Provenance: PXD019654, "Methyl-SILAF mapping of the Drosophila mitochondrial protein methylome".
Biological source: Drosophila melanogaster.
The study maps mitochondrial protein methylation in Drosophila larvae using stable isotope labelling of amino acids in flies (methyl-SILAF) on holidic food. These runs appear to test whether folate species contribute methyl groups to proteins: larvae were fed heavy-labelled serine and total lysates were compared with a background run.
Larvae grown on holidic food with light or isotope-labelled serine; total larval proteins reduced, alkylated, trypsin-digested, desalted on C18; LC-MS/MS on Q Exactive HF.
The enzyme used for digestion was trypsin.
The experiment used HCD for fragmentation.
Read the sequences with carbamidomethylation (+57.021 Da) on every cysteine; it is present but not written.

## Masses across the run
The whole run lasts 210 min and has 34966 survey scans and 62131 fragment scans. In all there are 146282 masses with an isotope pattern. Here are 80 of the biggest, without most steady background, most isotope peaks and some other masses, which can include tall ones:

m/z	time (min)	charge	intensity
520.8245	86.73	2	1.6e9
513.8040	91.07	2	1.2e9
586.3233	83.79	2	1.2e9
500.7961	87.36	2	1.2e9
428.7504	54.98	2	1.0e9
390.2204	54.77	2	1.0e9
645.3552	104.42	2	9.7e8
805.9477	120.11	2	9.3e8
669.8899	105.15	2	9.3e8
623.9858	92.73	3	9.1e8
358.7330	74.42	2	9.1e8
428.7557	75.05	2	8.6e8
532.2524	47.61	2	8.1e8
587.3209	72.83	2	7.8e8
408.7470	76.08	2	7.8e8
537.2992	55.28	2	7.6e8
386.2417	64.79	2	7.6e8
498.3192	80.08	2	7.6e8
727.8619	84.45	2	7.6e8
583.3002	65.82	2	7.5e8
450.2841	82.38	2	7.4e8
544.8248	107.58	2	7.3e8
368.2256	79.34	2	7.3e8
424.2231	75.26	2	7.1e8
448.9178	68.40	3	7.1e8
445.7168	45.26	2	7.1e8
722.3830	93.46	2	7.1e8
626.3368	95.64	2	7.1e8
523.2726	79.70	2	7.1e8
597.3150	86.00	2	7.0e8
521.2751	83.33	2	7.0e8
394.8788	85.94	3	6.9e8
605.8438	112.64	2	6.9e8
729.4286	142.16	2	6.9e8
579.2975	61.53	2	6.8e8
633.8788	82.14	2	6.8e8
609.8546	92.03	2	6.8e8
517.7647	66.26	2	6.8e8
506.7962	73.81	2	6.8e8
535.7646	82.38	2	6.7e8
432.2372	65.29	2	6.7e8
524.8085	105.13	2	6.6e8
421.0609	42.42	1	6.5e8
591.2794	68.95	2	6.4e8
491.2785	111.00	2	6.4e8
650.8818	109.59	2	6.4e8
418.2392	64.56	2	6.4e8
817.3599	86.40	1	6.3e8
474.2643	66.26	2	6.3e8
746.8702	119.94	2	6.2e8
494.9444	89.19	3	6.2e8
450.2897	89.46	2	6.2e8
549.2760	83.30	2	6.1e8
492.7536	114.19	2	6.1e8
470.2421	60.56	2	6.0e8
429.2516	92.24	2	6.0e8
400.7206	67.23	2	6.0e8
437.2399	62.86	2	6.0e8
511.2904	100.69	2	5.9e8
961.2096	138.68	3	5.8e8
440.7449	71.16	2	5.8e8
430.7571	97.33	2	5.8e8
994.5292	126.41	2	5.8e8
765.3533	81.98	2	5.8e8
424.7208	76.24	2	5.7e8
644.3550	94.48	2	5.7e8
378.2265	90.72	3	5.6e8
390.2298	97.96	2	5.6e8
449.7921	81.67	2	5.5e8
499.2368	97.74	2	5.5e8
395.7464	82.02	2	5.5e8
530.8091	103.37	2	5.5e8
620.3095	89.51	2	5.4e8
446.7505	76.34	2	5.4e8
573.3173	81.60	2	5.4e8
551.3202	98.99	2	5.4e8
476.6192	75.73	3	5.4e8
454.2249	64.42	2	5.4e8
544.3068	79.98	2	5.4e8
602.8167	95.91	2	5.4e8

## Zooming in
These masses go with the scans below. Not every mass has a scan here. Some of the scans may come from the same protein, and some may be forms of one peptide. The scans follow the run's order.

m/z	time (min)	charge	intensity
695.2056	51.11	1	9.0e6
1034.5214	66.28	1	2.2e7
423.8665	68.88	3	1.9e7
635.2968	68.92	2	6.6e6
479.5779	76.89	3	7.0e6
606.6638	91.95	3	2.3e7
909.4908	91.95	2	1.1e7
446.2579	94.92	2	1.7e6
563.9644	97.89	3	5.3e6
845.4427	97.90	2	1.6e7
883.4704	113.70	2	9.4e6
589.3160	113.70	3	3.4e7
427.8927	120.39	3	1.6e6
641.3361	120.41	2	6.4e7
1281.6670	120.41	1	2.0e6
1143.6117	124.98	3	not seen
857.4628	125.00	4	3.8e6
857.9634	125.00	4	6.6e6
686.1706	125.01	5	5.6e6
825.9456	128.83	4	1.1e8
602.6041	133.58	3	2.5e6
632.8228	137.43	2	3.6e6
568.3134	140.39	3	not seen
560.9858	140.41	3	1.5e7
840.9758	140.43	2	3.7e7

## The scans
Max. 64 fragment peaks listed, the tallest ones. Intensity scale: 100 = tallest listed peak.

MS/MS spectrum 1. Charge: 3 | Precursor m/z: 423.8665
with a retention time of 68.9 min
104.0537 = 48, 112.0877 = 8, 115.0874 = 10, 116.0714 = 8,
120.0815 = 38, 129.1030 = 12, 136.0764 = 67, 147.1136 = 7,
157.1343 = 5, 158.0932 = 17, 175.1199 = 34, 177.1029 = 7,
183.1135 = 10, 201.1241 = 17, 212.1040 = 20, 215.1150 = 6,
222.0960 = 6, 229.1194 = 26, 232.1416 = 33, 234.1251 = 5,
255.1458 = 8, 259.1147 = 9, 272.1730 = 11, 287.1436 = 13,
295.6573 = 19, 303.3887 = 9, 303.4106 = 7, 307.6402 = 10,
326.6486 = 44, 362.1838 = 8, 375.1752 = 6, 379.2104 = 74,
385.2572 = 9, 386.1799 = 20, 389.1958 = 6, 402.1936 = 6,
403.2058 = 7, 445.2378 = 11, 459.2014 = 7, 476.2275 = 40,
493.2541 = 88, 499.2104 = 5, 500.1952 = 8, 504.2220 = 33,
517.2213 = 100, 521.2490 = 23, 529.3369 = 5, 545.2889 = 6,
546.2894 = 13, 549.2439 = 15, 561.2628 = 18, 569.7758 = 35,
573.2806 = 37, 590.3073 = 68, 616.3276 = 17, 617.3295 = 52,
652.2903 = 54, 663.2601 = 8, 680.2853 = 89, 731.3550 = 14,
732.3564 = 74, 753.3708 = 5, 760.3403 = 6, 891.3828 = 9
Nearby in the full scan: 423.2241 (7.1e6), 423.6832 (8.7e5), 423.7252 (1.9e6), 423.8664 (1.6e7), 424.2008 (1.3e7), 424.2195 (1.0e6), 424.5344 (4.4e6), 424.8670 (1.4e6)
Peptide: MNRDYPNFGR
Confidence: 0.99
From: Rhythmically expressed gene 2 protein (Reg-2, Q94915)
Peak assignments:
ion	m/z
b4+	517.2213
b5+	680.2853
y4+	493.2541
y3+	379.2104
y5+	590.3073
Y immonium	136.0764
a5+	652.2903
M immonium	104.0537
y4-NH3+	476.2275
F immonium	120.0815
y5-NH3+	573.2806
y9++	569.7758
y1+	175.1199
y2+	232.1416
internal PN	212.1040
internal NRD	386.1799
y5++	295.6573
y9-NH3++	561.2628
y1-NH3+	158.0932
internal NRDY	549.2439
y5-NH3++	287.1436
b7+	891.3828
b4++	259.1147
b4-NH3+	500.1952
b5-NH3+	663.2601
R-NH3 immonium	112.0877
y3-NH3+	362.1838
b3+	402.1936
y2-NH3+	215.1150
y6+	753.3708
b4-H2O+	499.2104

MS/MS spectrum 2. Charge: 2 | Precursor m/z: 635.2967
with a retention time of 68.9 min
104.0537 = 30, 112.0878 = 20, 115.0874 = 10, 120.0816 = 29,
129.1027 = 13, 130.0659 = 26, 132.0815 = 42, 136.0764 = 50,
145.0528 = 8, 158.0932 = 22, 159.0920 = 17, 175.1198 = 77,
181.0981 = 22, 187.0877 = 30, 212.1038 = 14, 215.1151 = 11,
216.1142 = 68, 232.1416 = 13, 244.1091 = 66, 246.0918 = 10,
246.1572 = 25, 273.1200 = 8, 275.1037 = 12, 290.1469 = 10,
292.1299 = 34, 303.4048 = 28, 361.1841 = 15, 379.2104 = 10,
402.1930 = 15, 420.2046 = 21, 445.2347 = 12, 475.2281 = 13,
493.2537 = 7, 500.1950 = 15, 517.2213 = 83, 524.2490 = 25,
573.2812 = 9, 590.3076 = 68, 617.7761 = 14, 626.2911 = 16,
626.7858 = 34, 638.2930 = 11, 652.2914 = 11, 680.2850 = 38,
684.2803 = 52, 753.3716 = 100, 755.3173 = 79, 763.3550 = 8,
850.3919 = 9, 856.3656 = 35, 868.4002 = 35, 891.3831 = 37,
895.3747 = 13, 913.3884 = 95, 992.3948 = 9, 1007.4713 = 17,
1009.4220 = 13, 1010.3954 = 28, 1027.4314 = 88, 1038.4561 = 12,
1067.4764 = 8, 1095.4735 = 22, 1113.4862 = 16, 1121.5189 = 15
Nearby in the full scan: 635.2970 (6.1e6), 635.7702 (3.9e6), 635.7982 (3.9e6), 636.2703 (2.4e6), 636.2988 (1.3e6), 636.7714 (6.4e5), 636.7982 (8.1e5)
The same neutral mass as scan 1, in a different charge state and at about the same time. The peaks in common include that scan's b5+, b7+, y1+, y2+, y3+, y4+, y5+ and y6+.
Peptide: MNRDYPNFGR
Confidence: 0.99
From: Rhythmically expressed gene 2 protein (Reg-2, Q94915)
Peak assignments:
ion	m/z
y6+	753.3716
b4+	517.2213
y1+	175.1198
y5+	590.3076
Y immonium	136.0764
b5+	680.2850
b7+	891.3831
y7+	868.4002
parent-NH3++	626.7858
M immonium	104.0537
F immonium	120.0816
y1-NH3+	158.0932
b9+	1095.4735
R-NH3 immonium	112.0878
y8-NH3+	1007.4713
parent-H2O++	626.2911
y9-NH3+	1121.5189
b4-NH3+	500.1950
b3+	402.1930
internal PN	212.1038
y2+	232.1416
b8+	1038.4561
y2-NH3+	215.1151
a5+	652.2914
b2+	246.0918
y3+	379.2104
y5-NH3+	573.2812
y7-H2O+	850.3919
a9+	1067.4764
y4+	493.2537

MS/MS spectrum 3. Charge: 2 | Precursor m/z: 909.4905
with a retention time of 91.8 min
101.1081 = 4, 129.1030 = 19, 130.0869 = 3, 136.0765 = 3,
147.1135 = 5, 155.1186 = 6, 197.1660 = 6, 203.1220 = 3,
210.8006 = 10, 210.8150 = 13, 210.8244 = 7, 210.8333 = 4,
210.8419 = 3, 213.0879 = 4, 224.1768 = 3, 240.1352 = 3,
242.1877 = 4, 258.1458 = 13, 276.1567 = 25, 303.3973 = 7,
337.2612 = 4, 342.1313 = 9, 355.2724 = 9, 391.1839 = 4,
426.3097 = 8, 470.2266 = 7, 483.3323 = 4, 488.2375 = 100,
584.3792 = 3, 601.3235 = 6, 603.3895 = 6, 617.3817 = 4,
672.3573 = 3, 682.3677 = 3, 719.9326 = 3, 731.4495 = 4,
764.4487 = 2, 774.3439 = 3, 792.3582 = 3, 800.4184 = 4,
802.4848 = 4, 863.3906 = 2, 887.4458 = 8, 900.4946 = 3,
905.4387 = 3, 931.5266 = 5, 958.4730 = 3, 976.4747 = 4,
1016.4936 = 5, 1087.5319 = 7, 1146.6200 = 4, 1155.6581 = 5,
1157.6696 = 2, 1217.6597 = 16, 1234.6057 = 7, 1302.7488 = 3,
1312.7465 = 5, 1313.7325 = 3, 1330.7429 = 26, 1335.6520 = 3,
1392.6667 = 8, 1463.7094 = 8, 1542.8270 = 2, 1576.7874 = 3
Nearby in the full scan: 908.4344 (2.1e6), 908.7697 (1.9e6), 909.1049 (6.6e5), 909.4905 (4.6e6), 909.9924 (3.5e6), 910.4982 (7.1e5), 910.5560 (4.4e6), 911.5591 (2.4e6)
Peptide: KLIAGTFAESGAAIPDEK
Confidence: 0.99
From: Rhythmically expressed gene 2 protein (Reg-2, Q94915)
Peak assignments:
ion	m/z
y4+	488.2375
b14+	1330.7429
y2+	276.1567
y1-H2O+	129.1030
b13+	1217.6597
y2-H2O+	258.1458
b3+	355.2724
internal PDE	342.1313
b4+	426.3097
y15+	1463.7094
y14+	1392.6667
y9+	887.4458
y11+	1087.5319
y4-H2O+	470.2266
y12+	1234.6057
y5+	601.3235
y10+	1016.4936
y1+	147.1135
b9+	931.5266
b12+	1146.6200
b3-H2O+	337.2612
b5+	483.3323
y8+	800.4184
internal PD	213.0879
b7+	731.4495
b8+	802.4848
b2+	242.1877
y3+	391.1839
a1+	101.1081
b6+	584.3792
y1-NH3+	130.0869
b2-H2O+	224.1768
y6+	672.3573
a14+	1302.7488
y13+	1335.6520
y16+	1576.7874
b16+	1542.8270

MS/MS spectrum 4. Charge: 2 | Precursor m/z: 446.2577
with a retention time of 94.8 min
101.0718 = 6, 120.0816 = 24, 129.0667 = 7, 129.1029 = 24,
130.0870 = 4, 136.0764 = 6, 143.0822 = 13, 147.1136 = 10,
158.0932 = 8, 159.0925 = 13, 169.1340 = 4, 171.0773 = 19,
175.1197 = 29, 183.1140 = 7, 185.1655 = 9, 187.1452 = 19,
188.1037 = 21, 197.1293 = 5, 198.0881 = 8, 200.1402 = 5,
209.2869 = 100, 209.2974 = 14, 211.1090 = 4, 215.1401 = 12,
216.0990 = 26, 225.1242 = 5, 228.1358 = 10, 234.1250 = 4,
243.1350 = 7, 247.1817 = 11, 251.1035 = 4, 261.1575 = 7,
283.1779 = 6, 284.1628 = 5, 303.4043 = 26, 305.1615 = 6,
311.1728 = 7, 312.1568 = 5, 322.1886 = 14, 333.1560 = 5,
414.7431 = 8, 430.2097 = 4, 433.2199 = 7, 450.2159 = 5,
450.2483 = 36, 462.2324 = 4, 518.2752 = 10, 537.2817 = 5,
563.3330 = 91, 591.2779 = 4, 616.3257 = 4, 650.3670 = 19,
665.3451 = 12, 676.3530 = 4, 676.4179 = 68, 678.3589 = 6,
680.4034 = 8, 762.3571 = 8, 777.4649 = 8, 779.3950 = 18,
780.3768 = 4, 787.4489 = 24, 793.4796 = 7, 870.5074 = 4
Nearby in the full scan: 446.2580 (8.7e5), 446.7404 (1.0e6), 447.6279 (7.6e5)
Peptide: NTLLQFR
Confidence: 0.99
From: Rhythmically expressed gene 2 protein (Reg-2, Q94915)
Peak assignments:
ion	m/z
y4+	563.3330
y5+	676.4179
y3+	450.2483
y1+	175.1197
b2+	216.0990
F immonium	120.0816
a2+	188.1037
internal TL-CO	187.1452
y2+	322.1886
internal TL	215.1401
b2-H2O+	198.0881
y1-NH3+	158.0932
y6+	777.4649
y3-NH3+	433.2199
b3-H2O+	311.1728
Q immonium	101.0718
y2-NH3+	305.1615
internal TL-H2O	197.1293
b3-NH3+	312.1568

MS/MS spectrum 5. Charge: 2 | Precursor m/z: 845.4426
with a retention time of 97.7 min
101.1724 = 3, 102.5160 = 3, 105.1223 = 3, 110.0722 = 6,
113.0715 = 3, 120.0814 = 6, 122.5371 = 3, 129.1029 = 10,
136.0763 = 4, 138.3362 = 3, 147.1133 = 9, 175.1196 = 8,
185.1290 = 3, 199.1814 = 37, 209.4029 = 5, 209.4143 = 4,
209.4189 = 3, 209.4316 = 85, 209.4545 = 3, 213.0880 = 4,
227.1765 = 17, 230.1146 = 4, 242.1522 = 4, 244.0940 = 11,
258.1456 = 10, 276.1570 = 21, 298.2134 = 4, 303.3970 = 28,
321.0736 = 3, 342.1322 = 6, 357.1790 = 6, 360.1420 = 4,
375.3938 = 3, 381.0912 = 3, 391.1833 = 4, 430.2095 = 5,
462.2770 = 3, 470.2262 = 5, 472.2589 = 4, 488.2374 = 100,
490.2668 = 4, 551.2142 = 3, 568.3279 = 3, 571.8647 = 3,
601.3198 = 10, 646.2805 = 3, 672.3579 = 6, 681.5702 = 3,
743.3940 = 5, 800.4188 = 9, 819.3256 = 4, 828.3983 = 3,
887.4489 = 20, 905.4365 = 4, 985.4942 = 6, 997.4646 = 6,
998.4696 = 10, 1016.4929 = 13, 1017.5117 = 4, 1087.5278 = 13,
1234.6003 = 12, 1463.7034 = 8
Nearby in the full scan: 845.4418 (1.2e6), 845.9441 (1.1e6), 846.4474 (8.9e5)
Compared with scan 3, the neutral mass is about 128.10 Da lighter. Recurring here: scan 3's y5+, y6+, y8+, y9+, y10+, y11+, y12+ and y15+. Shifted by that mass: scan 3's b3+ to 227.1765 (b2+ here), b4+ to 298.2134 (b3+ here).
Peptide: LIAGTFAESGAAIPDEK
Confidence: 0.99
From: Rhythmically expressed gene 2 protein (Reg-2, Q94915)
Peak assignments:
ion	m/z
y4+	488.2374
a2+	199.1814
y2+	276.1570
y9+	887.4489
b2+	227.1765
y11+	1087.5278
y10+	1016.4929
y12+	1234.6003
y1-H2O+	129.1029
y5+	601.3198
y2-H2O+	258.1456
y8+	800.4188
y1+	147.1133
y15+	1463.7034
internal PDE	342.1322
F immonium	120.0814
y6+	672.3579
y7+	743.3940
y4-H2O+	470.2262
internal PD	213.0880
y3+	391.1833
internal IAG	242.1522
internal AGT	230.1146
b3+	298.2134
internal IA	185.1290

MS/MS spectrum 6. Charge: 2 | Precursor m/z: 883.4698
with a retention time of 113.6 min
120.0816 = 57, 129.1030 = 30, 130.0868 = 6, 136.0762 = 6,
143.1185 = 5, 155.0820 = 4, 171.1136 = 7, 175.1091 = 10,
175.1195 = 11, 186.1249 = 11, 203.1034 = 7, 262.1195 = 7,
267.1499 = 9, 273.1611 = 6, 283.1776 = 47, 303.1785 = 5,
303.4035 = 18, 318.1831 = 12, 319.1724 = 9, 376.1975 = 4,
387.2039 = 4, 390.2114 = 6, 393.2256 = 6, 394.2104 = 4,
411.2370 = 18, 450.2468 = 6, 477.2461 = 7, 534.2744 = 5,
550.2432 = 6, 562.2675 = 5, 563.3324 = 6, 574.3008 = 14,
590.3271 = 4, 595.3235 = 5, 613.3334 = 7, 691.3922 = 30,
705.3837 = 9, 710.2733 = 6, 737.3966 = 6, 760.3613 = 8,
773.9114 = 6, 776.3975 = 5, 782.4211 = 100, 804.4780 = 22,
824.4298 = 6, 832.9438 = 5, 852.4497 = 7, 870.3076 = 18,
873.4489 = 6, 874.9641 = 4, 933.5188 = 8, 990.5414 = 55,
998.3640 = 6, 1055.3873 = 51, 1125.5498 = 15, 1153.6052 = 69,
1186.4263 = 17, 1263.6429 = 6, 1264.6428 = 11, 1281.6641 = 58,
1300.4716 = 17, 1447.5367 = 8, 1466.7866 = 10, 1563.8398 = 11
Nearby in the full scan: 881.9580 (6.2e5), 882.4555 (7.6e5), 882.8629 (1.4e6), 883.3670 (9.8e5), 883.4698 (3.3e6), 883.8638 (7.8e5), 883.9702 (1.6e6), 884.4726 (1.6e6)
Peptide: TTPGKQYGEIGALFGAR
Confidence: 0.99
From: Rhythmically expressed gene 2 protein (Reg-2, Q94915)
Peak assignments:
ion	m/z
y15++	782.4211
y11+	1153.6052
y12+	1281.6641
F immonium	120.0816
y10+	990.5414
internal PGK	283.1776
y7+	691.3922
y8+	804.4780
internal PGKQ	411.2370
internal PGKQY	574.3008
internal LFG	318.1831
internal GK	186.1249
y15+	1563.8398
y1+	175.1195
y12-NH3+	1264.6428
a2+	175.1091
y14+	1466.7866
y13++	705.3837
y9+	933.5188
internal IG	171.1136
b6+	613.3334
internal GKQY	477.2461
b2+	203.1034
y15-NH3++	773.9114
y4+	450.2468
y16-NH3++	824.4298
y12-H2O+	1263.6429
Y immonium	136.0762
y5+	563.3324
y3+	303.1785
internal IG-CO	143.1185
y16++	832.9438
b7+	776.3975
b6-H2O+	595.3235
parent-NH3++	874.9641
internal PG	155.0820

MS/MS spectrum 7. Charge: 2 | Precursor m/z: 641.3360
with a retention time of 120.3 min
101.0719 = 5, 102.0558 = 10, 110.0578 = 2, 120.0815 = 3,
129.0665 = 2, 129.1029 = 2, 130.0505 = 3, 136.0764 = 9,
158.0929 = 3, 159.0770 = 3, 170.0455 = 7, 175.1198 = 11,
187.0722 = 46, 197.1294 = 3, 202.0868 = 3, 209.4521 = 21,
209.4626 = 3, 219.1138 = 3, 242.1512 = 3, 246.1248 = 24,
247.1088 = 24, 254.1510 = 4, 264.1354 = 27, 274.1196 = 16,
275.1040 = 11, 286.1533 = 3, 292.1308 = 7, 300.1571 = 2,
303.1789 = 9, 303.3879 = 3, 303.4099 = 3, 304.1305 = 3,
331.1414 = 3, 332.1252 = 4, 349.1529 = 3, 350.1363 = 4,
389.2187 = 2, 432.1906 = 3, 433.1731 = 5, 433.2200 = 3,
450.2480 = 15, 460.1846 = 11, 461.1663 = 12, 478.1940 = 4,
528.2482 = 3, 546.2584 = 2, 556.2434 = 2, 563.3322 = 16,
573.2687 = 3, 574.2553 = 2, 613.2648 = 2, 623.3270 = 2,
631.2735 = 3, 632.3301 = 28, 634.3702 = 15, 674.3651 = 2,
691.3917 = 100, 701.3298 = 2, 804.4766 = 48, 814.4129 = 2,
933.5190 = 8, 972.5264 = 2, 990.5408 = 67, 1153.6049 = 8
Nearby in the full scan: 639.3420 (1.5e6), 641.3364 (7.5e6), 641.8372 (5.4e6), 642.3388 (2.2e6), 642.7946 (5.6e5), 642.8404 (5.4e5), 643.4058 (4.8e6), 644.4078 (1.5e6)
Relative to scan 6, this peptide measures about 484.27 Da lighter. The peaks in common include that scan's y3+, y4+, y5+, y7+, y8+, y9+, y10+ and y11+. Moved by the same mass: scan 6's b7+ to 292.1308 (b2+ here).
Peptide: QYGEIGALFGAR
Confidence: 0.99
From: Rhythmically expressed gene 2 protein (Reg-2, Q94915)
Peak assignments:
ion	m/z
y7+	691.3917
y10+	990.5408
y8+	804.4766
internal GE	187.0722
parent-H2O++	632.3301
a2+	264.1354
b2-H2O+	274.1196
y5+	563.3322
y4+	450.2480
y6+	634.3702
b4-NH3+	461.1663
y1+	175.1198
b4-H2O+	460.1846
b2-NH3+	275.1040
E immonium	102.0558
Y immonium	136.0764
y3+	303.1789
y9+	933.5190
y11+	1153.6049
b2+	292.1308
a1+	101.0719
b3-NH3+	332.1252
b4+	478.1940
internal YGE	350.1363
b5-H2O+	573.2687
internal IGA	242.1512
b6-NH3+	631.2735
b3-H2O+	331.1414
F immonium	120.0815
y4-NH3+	433.2200
y3-NH3+	286.1533
b3+	349.1529
y1-NH3+	158.0929
internal GE-CO	159.0770
internal GEI	300.1571
internal GA	129.0665
b5-NH3+	574.2553
b8-H2O+	814.4129
y7-NH3+	674.3651
b7-H2O+	701.3298
y10-H2O+	972.5264
internal GALF	389.2187

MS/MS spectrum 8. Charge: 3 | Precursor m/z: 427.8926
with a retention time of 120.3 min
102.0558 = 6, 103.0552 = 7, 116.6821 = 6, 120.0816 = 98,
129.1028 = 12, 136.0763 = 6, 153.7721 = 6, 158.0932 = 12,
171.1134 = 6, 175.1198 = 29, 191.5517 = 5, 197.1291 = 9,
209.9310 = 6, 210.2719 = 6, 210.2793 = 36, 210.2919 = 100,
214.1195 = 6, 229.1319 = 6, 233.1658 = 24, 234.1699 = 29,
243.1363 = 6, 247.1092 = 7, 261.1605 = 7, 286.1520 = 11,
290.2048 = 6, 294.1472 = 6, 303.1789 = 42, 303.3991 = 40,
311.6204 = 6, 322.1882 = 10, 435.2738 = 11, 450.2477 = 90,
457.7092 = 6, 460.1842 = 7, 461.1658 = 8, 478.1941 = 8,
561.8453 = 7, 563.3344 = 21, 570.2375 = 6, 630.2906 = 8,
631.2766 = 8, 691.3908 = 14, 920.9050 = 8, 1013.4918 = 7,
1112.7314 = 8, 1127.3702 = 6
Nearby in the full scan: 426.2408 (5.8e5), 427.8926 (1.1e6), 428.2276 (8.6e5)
Same neutral mass as scan 7, in a different charge state and at about the same time. Recurring here: scan 7's b4+, y1+, y3+, y4+, y5+ and y7+.
Peptide: QYGEIGALFGAR
Confidence: 0.99
From: Rhythmically expressed gene 2 protein (Reg-2, Q94915)
Peak assignments:
ion	m/z
F immonium	120.0816
y4+	450.2477
y3+	303.1789
y1+	175.1198
internal LF-CO	233.1658
y5+	563.3344
y7+	691.3908
y1-NH3+	158.0932
y3-NH3+	286.1520
b6-NH3+	631.2766
b4-NH3+	461.1658
b6-H2O+	630.2906
b4+	478.1941
b4-H2O+	460.1842
internal LF	261.1605
internal IG	171.1134
Y immonium	136.0763
E immonium	102.0558
y2-NH3+	229.1319
internal EI	243.1363

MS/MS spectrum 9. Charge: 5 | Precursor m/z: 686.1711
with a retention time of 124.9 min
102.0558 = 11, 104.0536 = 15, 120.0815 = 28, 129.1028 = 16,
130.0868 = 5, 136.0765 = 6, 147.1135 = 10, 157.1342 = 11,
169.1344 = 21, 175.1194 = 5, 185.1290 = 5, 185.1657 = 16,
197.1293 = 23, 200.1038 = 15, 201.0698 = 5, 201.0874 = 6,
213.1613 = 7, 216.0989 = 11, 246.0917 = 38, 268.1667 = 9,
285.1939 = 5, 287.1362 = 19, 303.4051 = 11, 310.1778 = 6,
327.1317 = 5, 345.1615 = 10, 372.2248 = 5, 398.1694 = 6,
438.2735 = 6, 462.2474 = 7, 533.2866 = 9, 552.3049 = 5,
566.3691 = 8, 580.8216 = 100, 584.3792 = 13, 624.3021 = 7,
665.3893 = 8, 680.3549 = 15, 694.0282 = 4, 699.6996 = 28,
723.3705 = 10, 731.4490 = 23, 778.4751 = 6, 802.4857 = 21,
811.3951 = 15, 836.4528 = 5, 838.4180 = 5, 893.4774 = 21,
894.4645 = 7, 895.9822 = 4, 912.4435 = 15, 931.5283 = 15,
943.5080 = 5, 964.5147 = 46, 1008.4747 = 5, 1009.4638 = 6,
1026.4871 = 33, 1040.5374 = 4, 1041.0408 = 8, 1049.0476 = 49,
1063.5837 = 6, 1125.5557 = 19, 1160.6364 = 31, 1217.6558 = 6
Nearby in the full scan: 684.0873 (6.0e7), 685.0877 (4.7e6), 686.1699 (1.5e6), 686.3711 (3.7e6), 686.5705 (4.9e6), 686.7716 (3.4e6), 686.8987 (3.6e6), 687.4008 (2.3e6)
Against scan 3, the neutral mass is about 1608.85 Da heavier. The peaks in common include scan 3's b6+, b7+, b8+, b9+, b13+ and y1+.
Peptide: KLIAGTFAESGAAIPDEKLHNFSNHLIELYK
Confidence: 0.90
From: Rhythmically expressed gene 2 protein (Reg-2, Q94915)
Peak assignments:
ion	m/z
y17++	1049.0476
y17+++	699.6996
F immonium	120.0815
b7+	731.4490
b8+	802.4857
b3-H2O++	169.1344
internal SGAA	287.1362
y1-H2O+	129.1028
y11-H2O++	680.3549
internal GAA	200.1038
b9+	931.5283
b6+	584.3792
E immonium	102.0558
internal SGA	216.0989
y1+	147.1135
b6-H2O+	566.3691
y5+	665.3893
y17-NH3++ iso1	1041.0408
y6+	778.4751
b13+	1217.6558
y2+	310.1778
Y immonium	136.0765
y1-NH3+	130.0868
y4+	552.3049
y17-NH3++	1040.5374
Likely also present: LVPVAGLVDSFQK (2+), giving b2+ 213.1613, y5+ 624.3021, y6+ 723.3705, y7+ 836.4528, y8+ 893.4774, y9+ 964.5147, y10+ 1063.5837, y11+ 1160.6364

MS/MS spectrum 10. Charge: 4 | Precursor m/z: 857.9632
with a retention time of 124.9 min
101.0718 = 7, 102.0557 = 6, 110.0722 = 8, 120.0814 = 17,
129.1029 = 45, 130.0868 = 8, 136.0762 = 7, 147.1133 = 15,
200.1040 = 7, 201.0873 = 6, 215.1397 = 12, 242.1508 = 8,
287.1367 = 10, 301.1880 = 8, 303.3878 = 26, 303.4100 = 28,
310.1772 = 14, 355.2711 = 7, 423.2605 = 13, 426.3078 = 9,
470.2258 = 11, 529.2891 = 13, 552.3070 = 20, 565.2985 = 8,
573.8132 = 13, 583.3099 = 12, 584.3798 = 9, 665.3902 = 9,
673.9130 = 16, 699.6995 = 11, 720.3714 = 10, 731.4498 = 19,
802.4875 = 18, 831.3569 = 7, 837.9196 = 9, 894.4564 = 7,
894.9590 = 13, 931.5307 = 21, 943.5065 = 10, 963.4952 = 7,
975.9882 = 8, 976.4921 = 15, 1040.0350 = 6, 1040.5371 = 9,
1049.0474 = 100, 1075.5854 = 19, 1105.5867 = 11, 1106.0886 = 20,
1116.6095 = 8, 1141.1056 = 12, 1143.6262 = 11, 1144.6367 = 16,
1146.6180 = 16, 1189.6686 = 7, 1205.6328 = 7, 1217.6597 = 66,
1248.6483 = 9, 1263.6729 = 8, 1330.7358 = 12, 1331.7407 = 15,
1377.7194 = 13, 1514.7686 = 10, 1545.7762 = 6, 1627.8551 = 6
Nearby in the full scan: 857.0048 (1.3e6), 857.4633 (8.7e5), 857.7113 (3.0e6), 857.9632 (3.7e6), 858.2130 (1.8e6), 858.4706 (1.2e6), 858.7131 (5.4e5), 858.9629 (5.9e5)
Peptide: KLIAGTFAESGAAIPDEKLHNFSNHLIELYK via the M+2 peak
Confidence: 0.99
From: Rhythmically expressed gene 2 protein (Reg-2, Q94915)
Peak assignments:
ion	m/z
y17++	1049.0474
b13+	1217.6597
y1-H2O+	129.1029
b9+	931.5307
y4+	552.3070
y18++ iso1	1106.0886
b7+	731.4498
b11+	1075.5854
b8+	802.4875
F immonium	120.0814
b12+	1146.6180
b14+ iso1	1331.7407
y1+	147.1133
y2+	310.1772
y11+	1377.7194
y3+	423.2605
b12++	573.8132
b11-H2O++	529.2891
b14+	1330.7358
internal PDEKL	583.3099
y19++	1141.1056
y17+++	699.6995
y18++	1105.5867
internal PDEK	470.2258
y12+	1514.7686
internal PDEKLH	720.3714
internal SGAA	287.1367
y5+	665.3902
b4+	426.3078
b6+	584.3798
y17-NH3++	1040.5371
y22++	1248.6483
internal IAG	242.1508
y9+	1116.6095
b12-NH3++	565.2985
y1-NH3+	130.0868
H immonium	110.0722
y10+	1263.6729
Y immonium	136.0762
internal GAA	200.1040
b3+	355.2711
a13+	1189.6686
y13+	1627.8551
E immonium	102.0557
internal AE	201.0873
y17-H2O++	1040.0350

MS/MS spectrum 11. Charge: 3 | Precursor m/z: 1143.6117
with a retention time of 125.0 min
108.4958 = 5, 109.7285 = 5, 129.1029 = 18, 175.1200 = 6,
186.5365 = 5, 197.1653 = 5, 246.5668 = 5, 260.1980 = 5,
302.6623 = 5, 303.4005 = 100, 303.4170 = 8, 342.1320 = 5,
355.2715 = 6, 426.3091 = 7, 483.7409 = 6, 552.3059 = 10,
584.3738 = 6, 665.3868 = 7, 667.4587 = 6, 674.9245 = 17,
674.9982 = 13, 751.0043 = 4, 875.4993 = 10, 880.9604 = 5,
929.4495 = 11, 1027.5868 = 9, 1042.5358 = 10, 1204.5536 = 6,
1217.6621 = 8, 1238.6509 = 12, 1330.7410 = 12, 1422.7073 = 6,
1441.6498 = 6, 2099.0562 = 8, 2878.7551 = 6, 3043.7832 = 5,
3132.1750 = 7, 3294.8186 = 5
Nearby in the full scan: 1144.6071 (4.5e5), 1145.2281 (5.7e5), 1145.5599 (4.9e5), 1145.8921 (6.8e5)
Peptide: KLIAGTFAESGAAIPDEKLHNFSNHLIELYK via the M+2 peak
Confidence: 0.25
Close rivals: KLIAGTFAESGAAIPDEKLHN(deam)FSNHLIELYK via the M+1 peak (prob. 0.20); KLIAGTFAESGAAIPDEKLHNFSN(deam)HLIELYK via the M+1 peak (prob. 0.20); something else (prob. 0.35)
From: Rhythmically expressed gene 2 protein (Reg-2, Q94915), if the peptide is right
Peak assignments, assuming the first:
ion	m/z
y1-H2O+	129.1029
b14+	1330.7410
y4+	552.3059
b13+	1217.6621
y5+	665.3868
b4+	426.3091
b3+	355.2715
b6+	584.3738

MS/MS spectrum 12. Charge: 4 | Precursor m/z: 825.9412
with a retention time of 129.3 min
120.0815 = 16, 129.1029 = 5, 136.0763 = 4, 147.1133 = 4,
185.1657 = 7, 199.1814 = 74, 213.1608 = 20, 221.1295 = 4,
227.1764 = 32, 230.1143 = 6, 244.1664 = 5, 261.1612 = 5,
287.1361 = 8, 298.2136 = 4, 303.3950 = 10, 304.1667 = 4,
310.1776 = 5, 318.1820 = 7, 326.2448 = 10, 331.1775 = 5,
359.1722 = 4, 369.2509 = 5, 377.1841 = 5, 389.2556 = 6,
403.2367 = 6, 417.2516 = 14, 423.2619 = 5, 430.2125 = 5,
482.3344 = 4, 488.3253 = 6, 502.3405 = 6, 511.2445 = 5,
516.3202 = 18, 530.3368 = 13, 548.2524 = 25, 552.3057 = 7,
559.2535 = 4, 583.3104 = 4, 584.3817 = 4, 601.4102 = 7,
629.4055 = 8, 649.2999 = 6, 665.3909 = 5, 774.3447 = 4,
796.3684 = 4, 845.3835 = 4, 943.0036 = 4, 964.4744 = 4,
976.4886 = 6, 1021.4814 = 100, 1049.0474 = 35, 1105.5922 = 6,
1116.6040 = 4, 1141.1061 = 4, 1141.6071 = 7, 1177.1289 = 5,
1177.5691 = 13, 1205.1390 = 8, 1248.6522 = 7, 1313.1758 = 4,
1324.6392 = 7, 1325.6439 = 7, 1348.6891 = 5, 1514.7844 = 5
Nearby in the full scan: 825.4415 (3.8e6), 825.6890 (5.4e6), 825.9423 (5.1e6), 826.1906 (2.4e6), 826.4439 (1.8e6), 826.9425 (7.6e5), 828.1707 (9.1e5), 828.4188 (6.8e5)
Peptide: LIAGTFAESGAAIPDEKLHNFSNHLIELYK via the M+2 peak
Confidence: 0.99
From: Rhythmically expressed gene 2 protein (Reg-2, Q94915)
Peak assignments:
ion	m/z
a2+	199.1814
y17++	1049.0474
b2+	227.1764
F immonium	120.0815
internal SGAA	287.1361
y21++	1205.1390
y4+	552.3057
y22++	1248.6522
y19++ iso1	1141.6071
y18++	1105.5922
internal AGT	230.1143
y12+	1514.7844
y1-H2O+	129.1029
y2+	310.1776
y5+	665.3909
y24++	1348.6891
internal AGTF	377.1841
y3+	423.2619
y15++	943.0036
y23++	1313.1758
y1+	147.1133
internal PDEKL	583.3104
y19++	1141.1061
y9+	1116.6040
b3+	298.2136
Y immonium	136.0763

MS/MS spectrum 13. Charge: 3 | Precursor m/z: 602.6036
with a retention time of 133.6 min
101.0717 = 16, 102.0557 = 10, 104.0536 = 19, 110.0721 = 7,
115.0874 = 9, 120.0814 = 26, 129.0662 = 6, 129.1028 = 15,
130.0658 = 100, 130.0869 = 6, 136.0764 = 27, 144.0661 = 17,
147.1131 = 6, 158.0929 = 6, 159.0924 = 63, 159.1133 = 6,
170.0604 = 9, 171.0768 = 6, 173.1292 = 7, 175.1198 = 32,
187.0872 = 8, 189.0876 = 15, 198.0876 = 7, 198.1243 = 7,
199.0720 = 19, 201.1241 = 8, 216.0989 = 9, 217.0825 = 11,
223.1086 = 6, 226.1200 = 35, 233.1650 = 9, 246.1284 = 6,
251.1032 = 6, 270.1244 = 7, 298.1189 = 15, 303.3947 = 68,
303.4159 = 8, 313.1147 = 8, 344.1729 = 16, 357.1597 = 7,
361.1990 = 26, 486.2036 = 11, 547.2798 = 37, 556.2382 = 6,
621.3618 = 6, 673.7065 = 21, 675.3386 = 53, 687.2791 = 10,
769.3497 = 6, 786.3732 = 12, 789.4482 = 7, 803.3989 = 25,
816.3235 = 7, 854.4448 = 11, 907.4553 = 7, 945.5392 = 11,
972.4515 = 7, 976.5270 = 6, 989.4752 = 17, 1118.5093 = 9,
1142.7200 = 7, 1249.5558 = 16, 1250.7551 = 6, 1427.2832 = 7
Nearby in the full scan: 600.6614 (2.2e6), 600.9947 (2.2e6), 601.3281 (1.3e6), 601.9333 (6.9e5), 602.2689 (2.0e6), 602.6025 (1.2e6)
Peptide: DTNPQMEWQQWWR via the M+1 peak
Confidence: 0.99
From: Rhythmically expressed gene 2 protein (Reg-2, Q94915)
Peak assignments:
ion	m/z
W immonium	159.0924
y4+	675.3386
y3+	547.2798
internal PQ	226.1200
y1+	175.1198
y2+	361.1990
y5+	803.3989
M immonium	104.0536
b2-H2O+	199.0720
y6+	989.4752
y8+	1249.5558
Q immonium	101.0717
y2-NH3+	344.1729
a2+	189.0876
y5-NH3+	786.3732
internal PQME	486.2036
b2+	217.0825
E immonium	102.0557
b6+	687.2791
internal TN	216.0989
b3-H2O+	313.1147
internal PQM	357.1597
b7+	816.3235
internal PQ-CO	198.1243
internal TN-H2O	198.0876
y6-NH3+	972.4515
b5+	556.2382
y1-NH3+	158.0929

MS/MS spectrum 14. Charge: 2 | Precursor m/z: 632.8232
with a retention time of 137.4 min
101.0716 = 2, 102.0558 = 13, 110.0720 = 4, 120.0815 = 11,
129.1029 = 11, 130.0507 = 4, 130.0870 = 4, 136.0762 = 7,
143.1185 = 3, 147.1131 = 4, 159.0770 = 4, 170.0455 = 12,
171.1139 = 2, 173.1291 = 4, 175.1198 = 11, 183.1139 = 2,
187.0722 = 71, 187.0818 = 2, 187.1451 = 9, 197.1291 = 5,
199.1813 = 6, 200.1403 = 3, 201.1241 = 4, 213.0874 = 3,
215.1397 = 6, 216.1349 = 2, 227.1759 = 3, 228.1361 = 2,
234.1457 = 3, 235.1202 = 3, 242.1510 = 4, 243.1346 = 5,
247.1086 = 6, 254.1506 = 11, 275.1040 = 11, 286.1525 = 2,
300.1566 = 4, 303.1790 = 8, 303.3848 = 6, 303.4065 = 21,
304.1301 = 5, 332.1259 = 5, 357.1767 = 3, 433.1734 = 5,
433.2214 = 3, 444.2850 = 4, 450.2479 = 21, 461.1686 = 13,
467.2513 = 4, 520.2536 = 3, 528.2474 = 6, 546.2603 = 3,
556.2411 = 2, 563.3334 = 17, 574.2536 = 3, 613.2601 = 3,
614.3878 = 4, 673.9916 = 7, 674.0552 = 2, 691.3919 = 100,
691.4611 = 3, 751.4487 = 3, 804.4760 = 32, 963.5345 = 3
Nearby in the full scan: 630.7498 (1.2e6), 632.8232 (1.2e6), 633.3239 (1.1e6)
Relative to scan 8, this peptide measures about 17.02 Da lighter. The peaks in common include that scan's y1+, y3+, y4+, y5+ and y7+. Shifted by that mass: scan 8's b4+ to 461.1686.
Peptide: (pyro)-QYGEIGALFGAR
Confidence: 0.99
From: Rhythmically expressed gene 2 protein (Reg-2, Q94915)
Peak assignments:
ion	m/z
y7+	691.3919
internal GE	187.0722
y8+	804.4760
y4+	450.2479
y5+	563.3334
b4+	461.1686
E immonium	102.0558
F immonium	120.0815
y1+	175.1198
b2+	275.1040
y3+	303.1790
Y immonium	136.0762
internal EI-CO	215.1397
a2+	247.1086
a4+	433.1734
internal EI	243.1346
b3+	332.1259
a3+	304.1301
internal GE-CO	159.0770
internal GEI	300.1566
internal IGA	242.1510
internal IG-CO	143.1185
b5+	574.2536
internal GEIG	357.1767
y4-NH3+	433.2214
b6-H2O+	613.2601
a5+	546.2603
Q immonium	101.0716
b5-H2O+	556.2411
y3-NH3+	286.1525
internal IG	171.1139

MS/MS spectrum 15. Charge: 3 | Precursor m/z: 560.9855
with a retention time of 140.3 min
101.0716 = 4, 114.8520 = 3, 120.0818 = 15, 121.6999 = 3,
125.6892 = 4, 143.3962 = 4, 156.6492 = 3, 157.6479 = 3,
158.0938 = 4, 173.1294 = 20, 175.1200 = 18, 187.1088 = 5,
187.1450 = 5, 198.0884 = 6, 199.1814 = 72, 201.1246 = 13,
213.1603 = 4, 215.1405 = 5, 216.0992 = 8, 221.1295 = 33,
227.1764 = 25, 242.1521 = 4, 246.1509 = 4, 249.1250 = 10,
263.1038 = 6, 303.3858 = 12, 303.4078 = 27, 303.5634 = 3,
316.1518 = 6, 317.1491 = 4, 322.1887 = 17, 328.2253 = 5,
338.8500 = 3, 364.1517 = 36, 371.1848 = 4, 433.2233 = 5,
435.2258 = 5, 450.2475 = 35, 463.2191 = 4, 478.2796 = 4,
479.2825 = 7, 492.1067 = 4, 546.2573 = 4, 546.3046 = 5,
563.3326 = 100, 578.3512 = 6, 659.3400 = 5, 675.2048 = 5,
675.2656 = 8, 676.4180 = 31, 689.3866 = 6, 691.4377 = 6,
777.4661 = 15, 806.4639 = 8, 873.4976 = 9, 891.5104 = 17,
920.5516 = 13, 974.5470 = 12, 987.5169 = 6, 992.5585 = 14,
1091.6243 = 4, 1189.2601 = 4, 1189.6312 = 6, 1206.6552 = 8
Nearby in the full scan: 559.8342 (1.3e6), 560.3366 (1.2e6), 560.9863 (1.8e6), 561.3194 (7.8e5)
Against scan 4, the neutral mass is about 789.43 Da heavier. Recurring here: that scan's y1+, y2+, y3+, y4+, y5+ and y6+.
Peptide: LITFDVTNTLLQFR
Confidence: 0.99
From: Rhythmically expressed gene 2 protein (Reg-2, Q94915)
Peak assignments:
ion	m/z
y4+	563.3326
a2+	199.1814
internal TFD	364.1517
y3+	450.2475
internal TF-CO	221.1295
y5+	676.4180
b2+	227.1764
internal VT-CO	173.1294
y1+	175.1200
y2+	322.1887
y7+	891.5104
y6+	777.4661
F immonium	120.0818
y8+	992.5585
internal VT	201.1246
y8-H2O+	974.5470
internal TF	249.1250
y7-H2O+	873.4976
internal TN	216.0992
y10+	1206.6552
y10-NH3+	1189.6312
internal FD	263.1038
internal DVT	316.1518
internal TN-H2O	198.0884
b6+	689.3866
b9-H2O+	987.5169
internal IT-CO	187.1450
y3-NH3+	433.2233
internal IT	215.1405
b3+	328.2253
y4-NH3+	546.3046
y1-NH3+	158.0938
internal TNT	317.1491
y9+	1091.6243
internal TFDV	463.2191
internal LQ	242.1521
Q immonium	101.0716

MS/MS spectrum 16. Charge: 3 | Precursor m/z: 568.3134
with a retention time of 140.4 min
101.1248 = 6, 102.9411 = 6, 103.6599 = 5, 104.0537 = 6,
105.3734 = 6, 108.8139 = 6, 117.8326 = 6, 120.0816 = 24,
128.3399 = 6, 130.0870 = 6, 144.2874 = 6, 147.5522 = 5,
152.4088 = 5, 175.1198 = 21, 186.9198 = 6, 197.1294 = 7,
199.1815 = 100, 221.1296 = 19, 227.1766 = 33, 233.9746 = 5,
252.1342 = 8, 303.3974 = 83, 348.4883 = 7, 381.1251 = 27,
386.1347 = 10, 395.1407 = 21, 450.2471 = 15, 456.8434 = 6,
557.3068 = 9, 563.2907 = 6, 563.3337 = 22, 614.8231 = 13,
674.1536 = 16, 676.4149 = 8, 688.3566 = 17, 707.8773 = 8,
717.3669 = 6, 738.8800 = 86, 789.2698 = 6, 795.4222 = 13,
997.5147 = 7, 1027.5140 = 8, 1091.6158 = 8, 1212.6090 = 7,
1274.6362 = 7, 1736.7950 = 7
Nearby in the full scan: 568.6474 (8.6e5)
Against scan 15, the neutral mass is about 21.98 Da heavier. Recurring here: that scan's b2+, y1+, y3+, y4+, y5+ and y9+.
Peptide: LITFDVTNTLLQFR + a sodium ion in place of a proton (+21.982 Da) (site open)
Confidence: 0.90
From: Rhythmically expressed gene 2 protein (Reg-2, Q94915)
Peak assignments:
ion	m/z
a2+	199.1815
y12++	738.8800
b2+	227.1766
F immonium	120.0816
y4+	563.3337
y1+	175.1198
y11++	688.3566
y3+	450.2471
y13++	795.4222
y10++	614.8231
internal TFD(na)	386.1347
b9+	1027.5140
y5+	676.4149
y9+	1091.6158

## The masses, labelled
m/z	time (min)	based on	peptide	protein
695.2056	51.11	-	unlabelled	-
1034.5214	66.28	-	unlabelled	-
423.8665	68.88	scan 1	MNRDYPNFGR	Reg-2
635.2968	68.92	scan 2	MNRDYPNFGR	Reg-2
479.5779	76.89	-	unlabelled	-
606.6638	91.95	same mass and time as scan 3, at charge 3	KLIAGTFAESGAAIPDEK	Reg-2
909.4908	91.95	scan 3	KLIAGTFAESGAAIPDEK	Reg-2
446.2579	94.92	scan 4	NTLLQFR	Reg-2
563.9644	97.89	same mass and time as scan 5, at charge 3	LIAGTFAESGAAIPDEK	Reg-2
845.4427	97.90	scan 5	LIAGTFAESGAAIPDEK	Reg-2
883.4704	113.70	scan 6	TTPGKQYGEIGALFGAR	Reg-2
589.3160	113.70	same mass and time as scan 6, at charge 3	TTPGKQYGEIGALFGAR	Reg-2
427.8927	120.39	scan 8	QYGEIGALFGAR	Reg-2
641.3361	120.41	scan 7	QYGEIGALFGAR	Reg-2
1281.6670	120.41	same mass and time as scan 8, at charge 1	QYGEIGALFGAR	Reg-2
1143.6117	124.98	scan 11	KLIAGTFAESGAAIPDEKLHNFSNHLIELYK via the M+2 peak (only a guess)	Reg-2, if the peptide is right
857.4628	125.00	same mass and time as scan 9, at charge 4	KLIAGTFAESGAAIPDEKLHNFSNHLIELYK	Reg-2
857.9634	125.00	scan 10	KLIAGTFAESGAAIPDEKLHNFSNHLIELYK via the M+2 peak	Reg-2
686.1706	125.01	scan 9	KLIAGTFAESGAAIPDEKLHNFSNHLIELYK	Reg-2
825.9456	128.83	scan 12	LIAGTFAESGAAIPDEKLHNFSNHLIELYK via the M+2 peak	Reg-2
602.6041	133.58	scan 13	DTNPQMEWQQWWR via the M+1 peak	Reg-2
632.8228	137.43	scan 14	(pyro)-QYGEIGALFGAR	Reg-2
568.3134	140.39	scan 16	LITFDVTNTLLQFR and a sodium ion in place of a proton (+21.982 Da), position not fixed by the fragments	Reg-2
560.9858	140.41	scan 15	LITFDVTNTLLQFR	Reg-2
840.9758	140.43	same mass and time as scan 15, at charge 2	LITFDVTNTLLQFR	Reg-2

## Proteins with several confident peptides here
- Scans 1, 2, 3, 4, 5, 6, 7, 8, 9, 10, 12, 13, 14, 15 and 16: 10 peptides of Rhythmically expressed gene 2 protein (Reg-2, Q94915). These scans cover residues 9-39 and 56-109 of its 260 residues. Scan 11 may belong here too.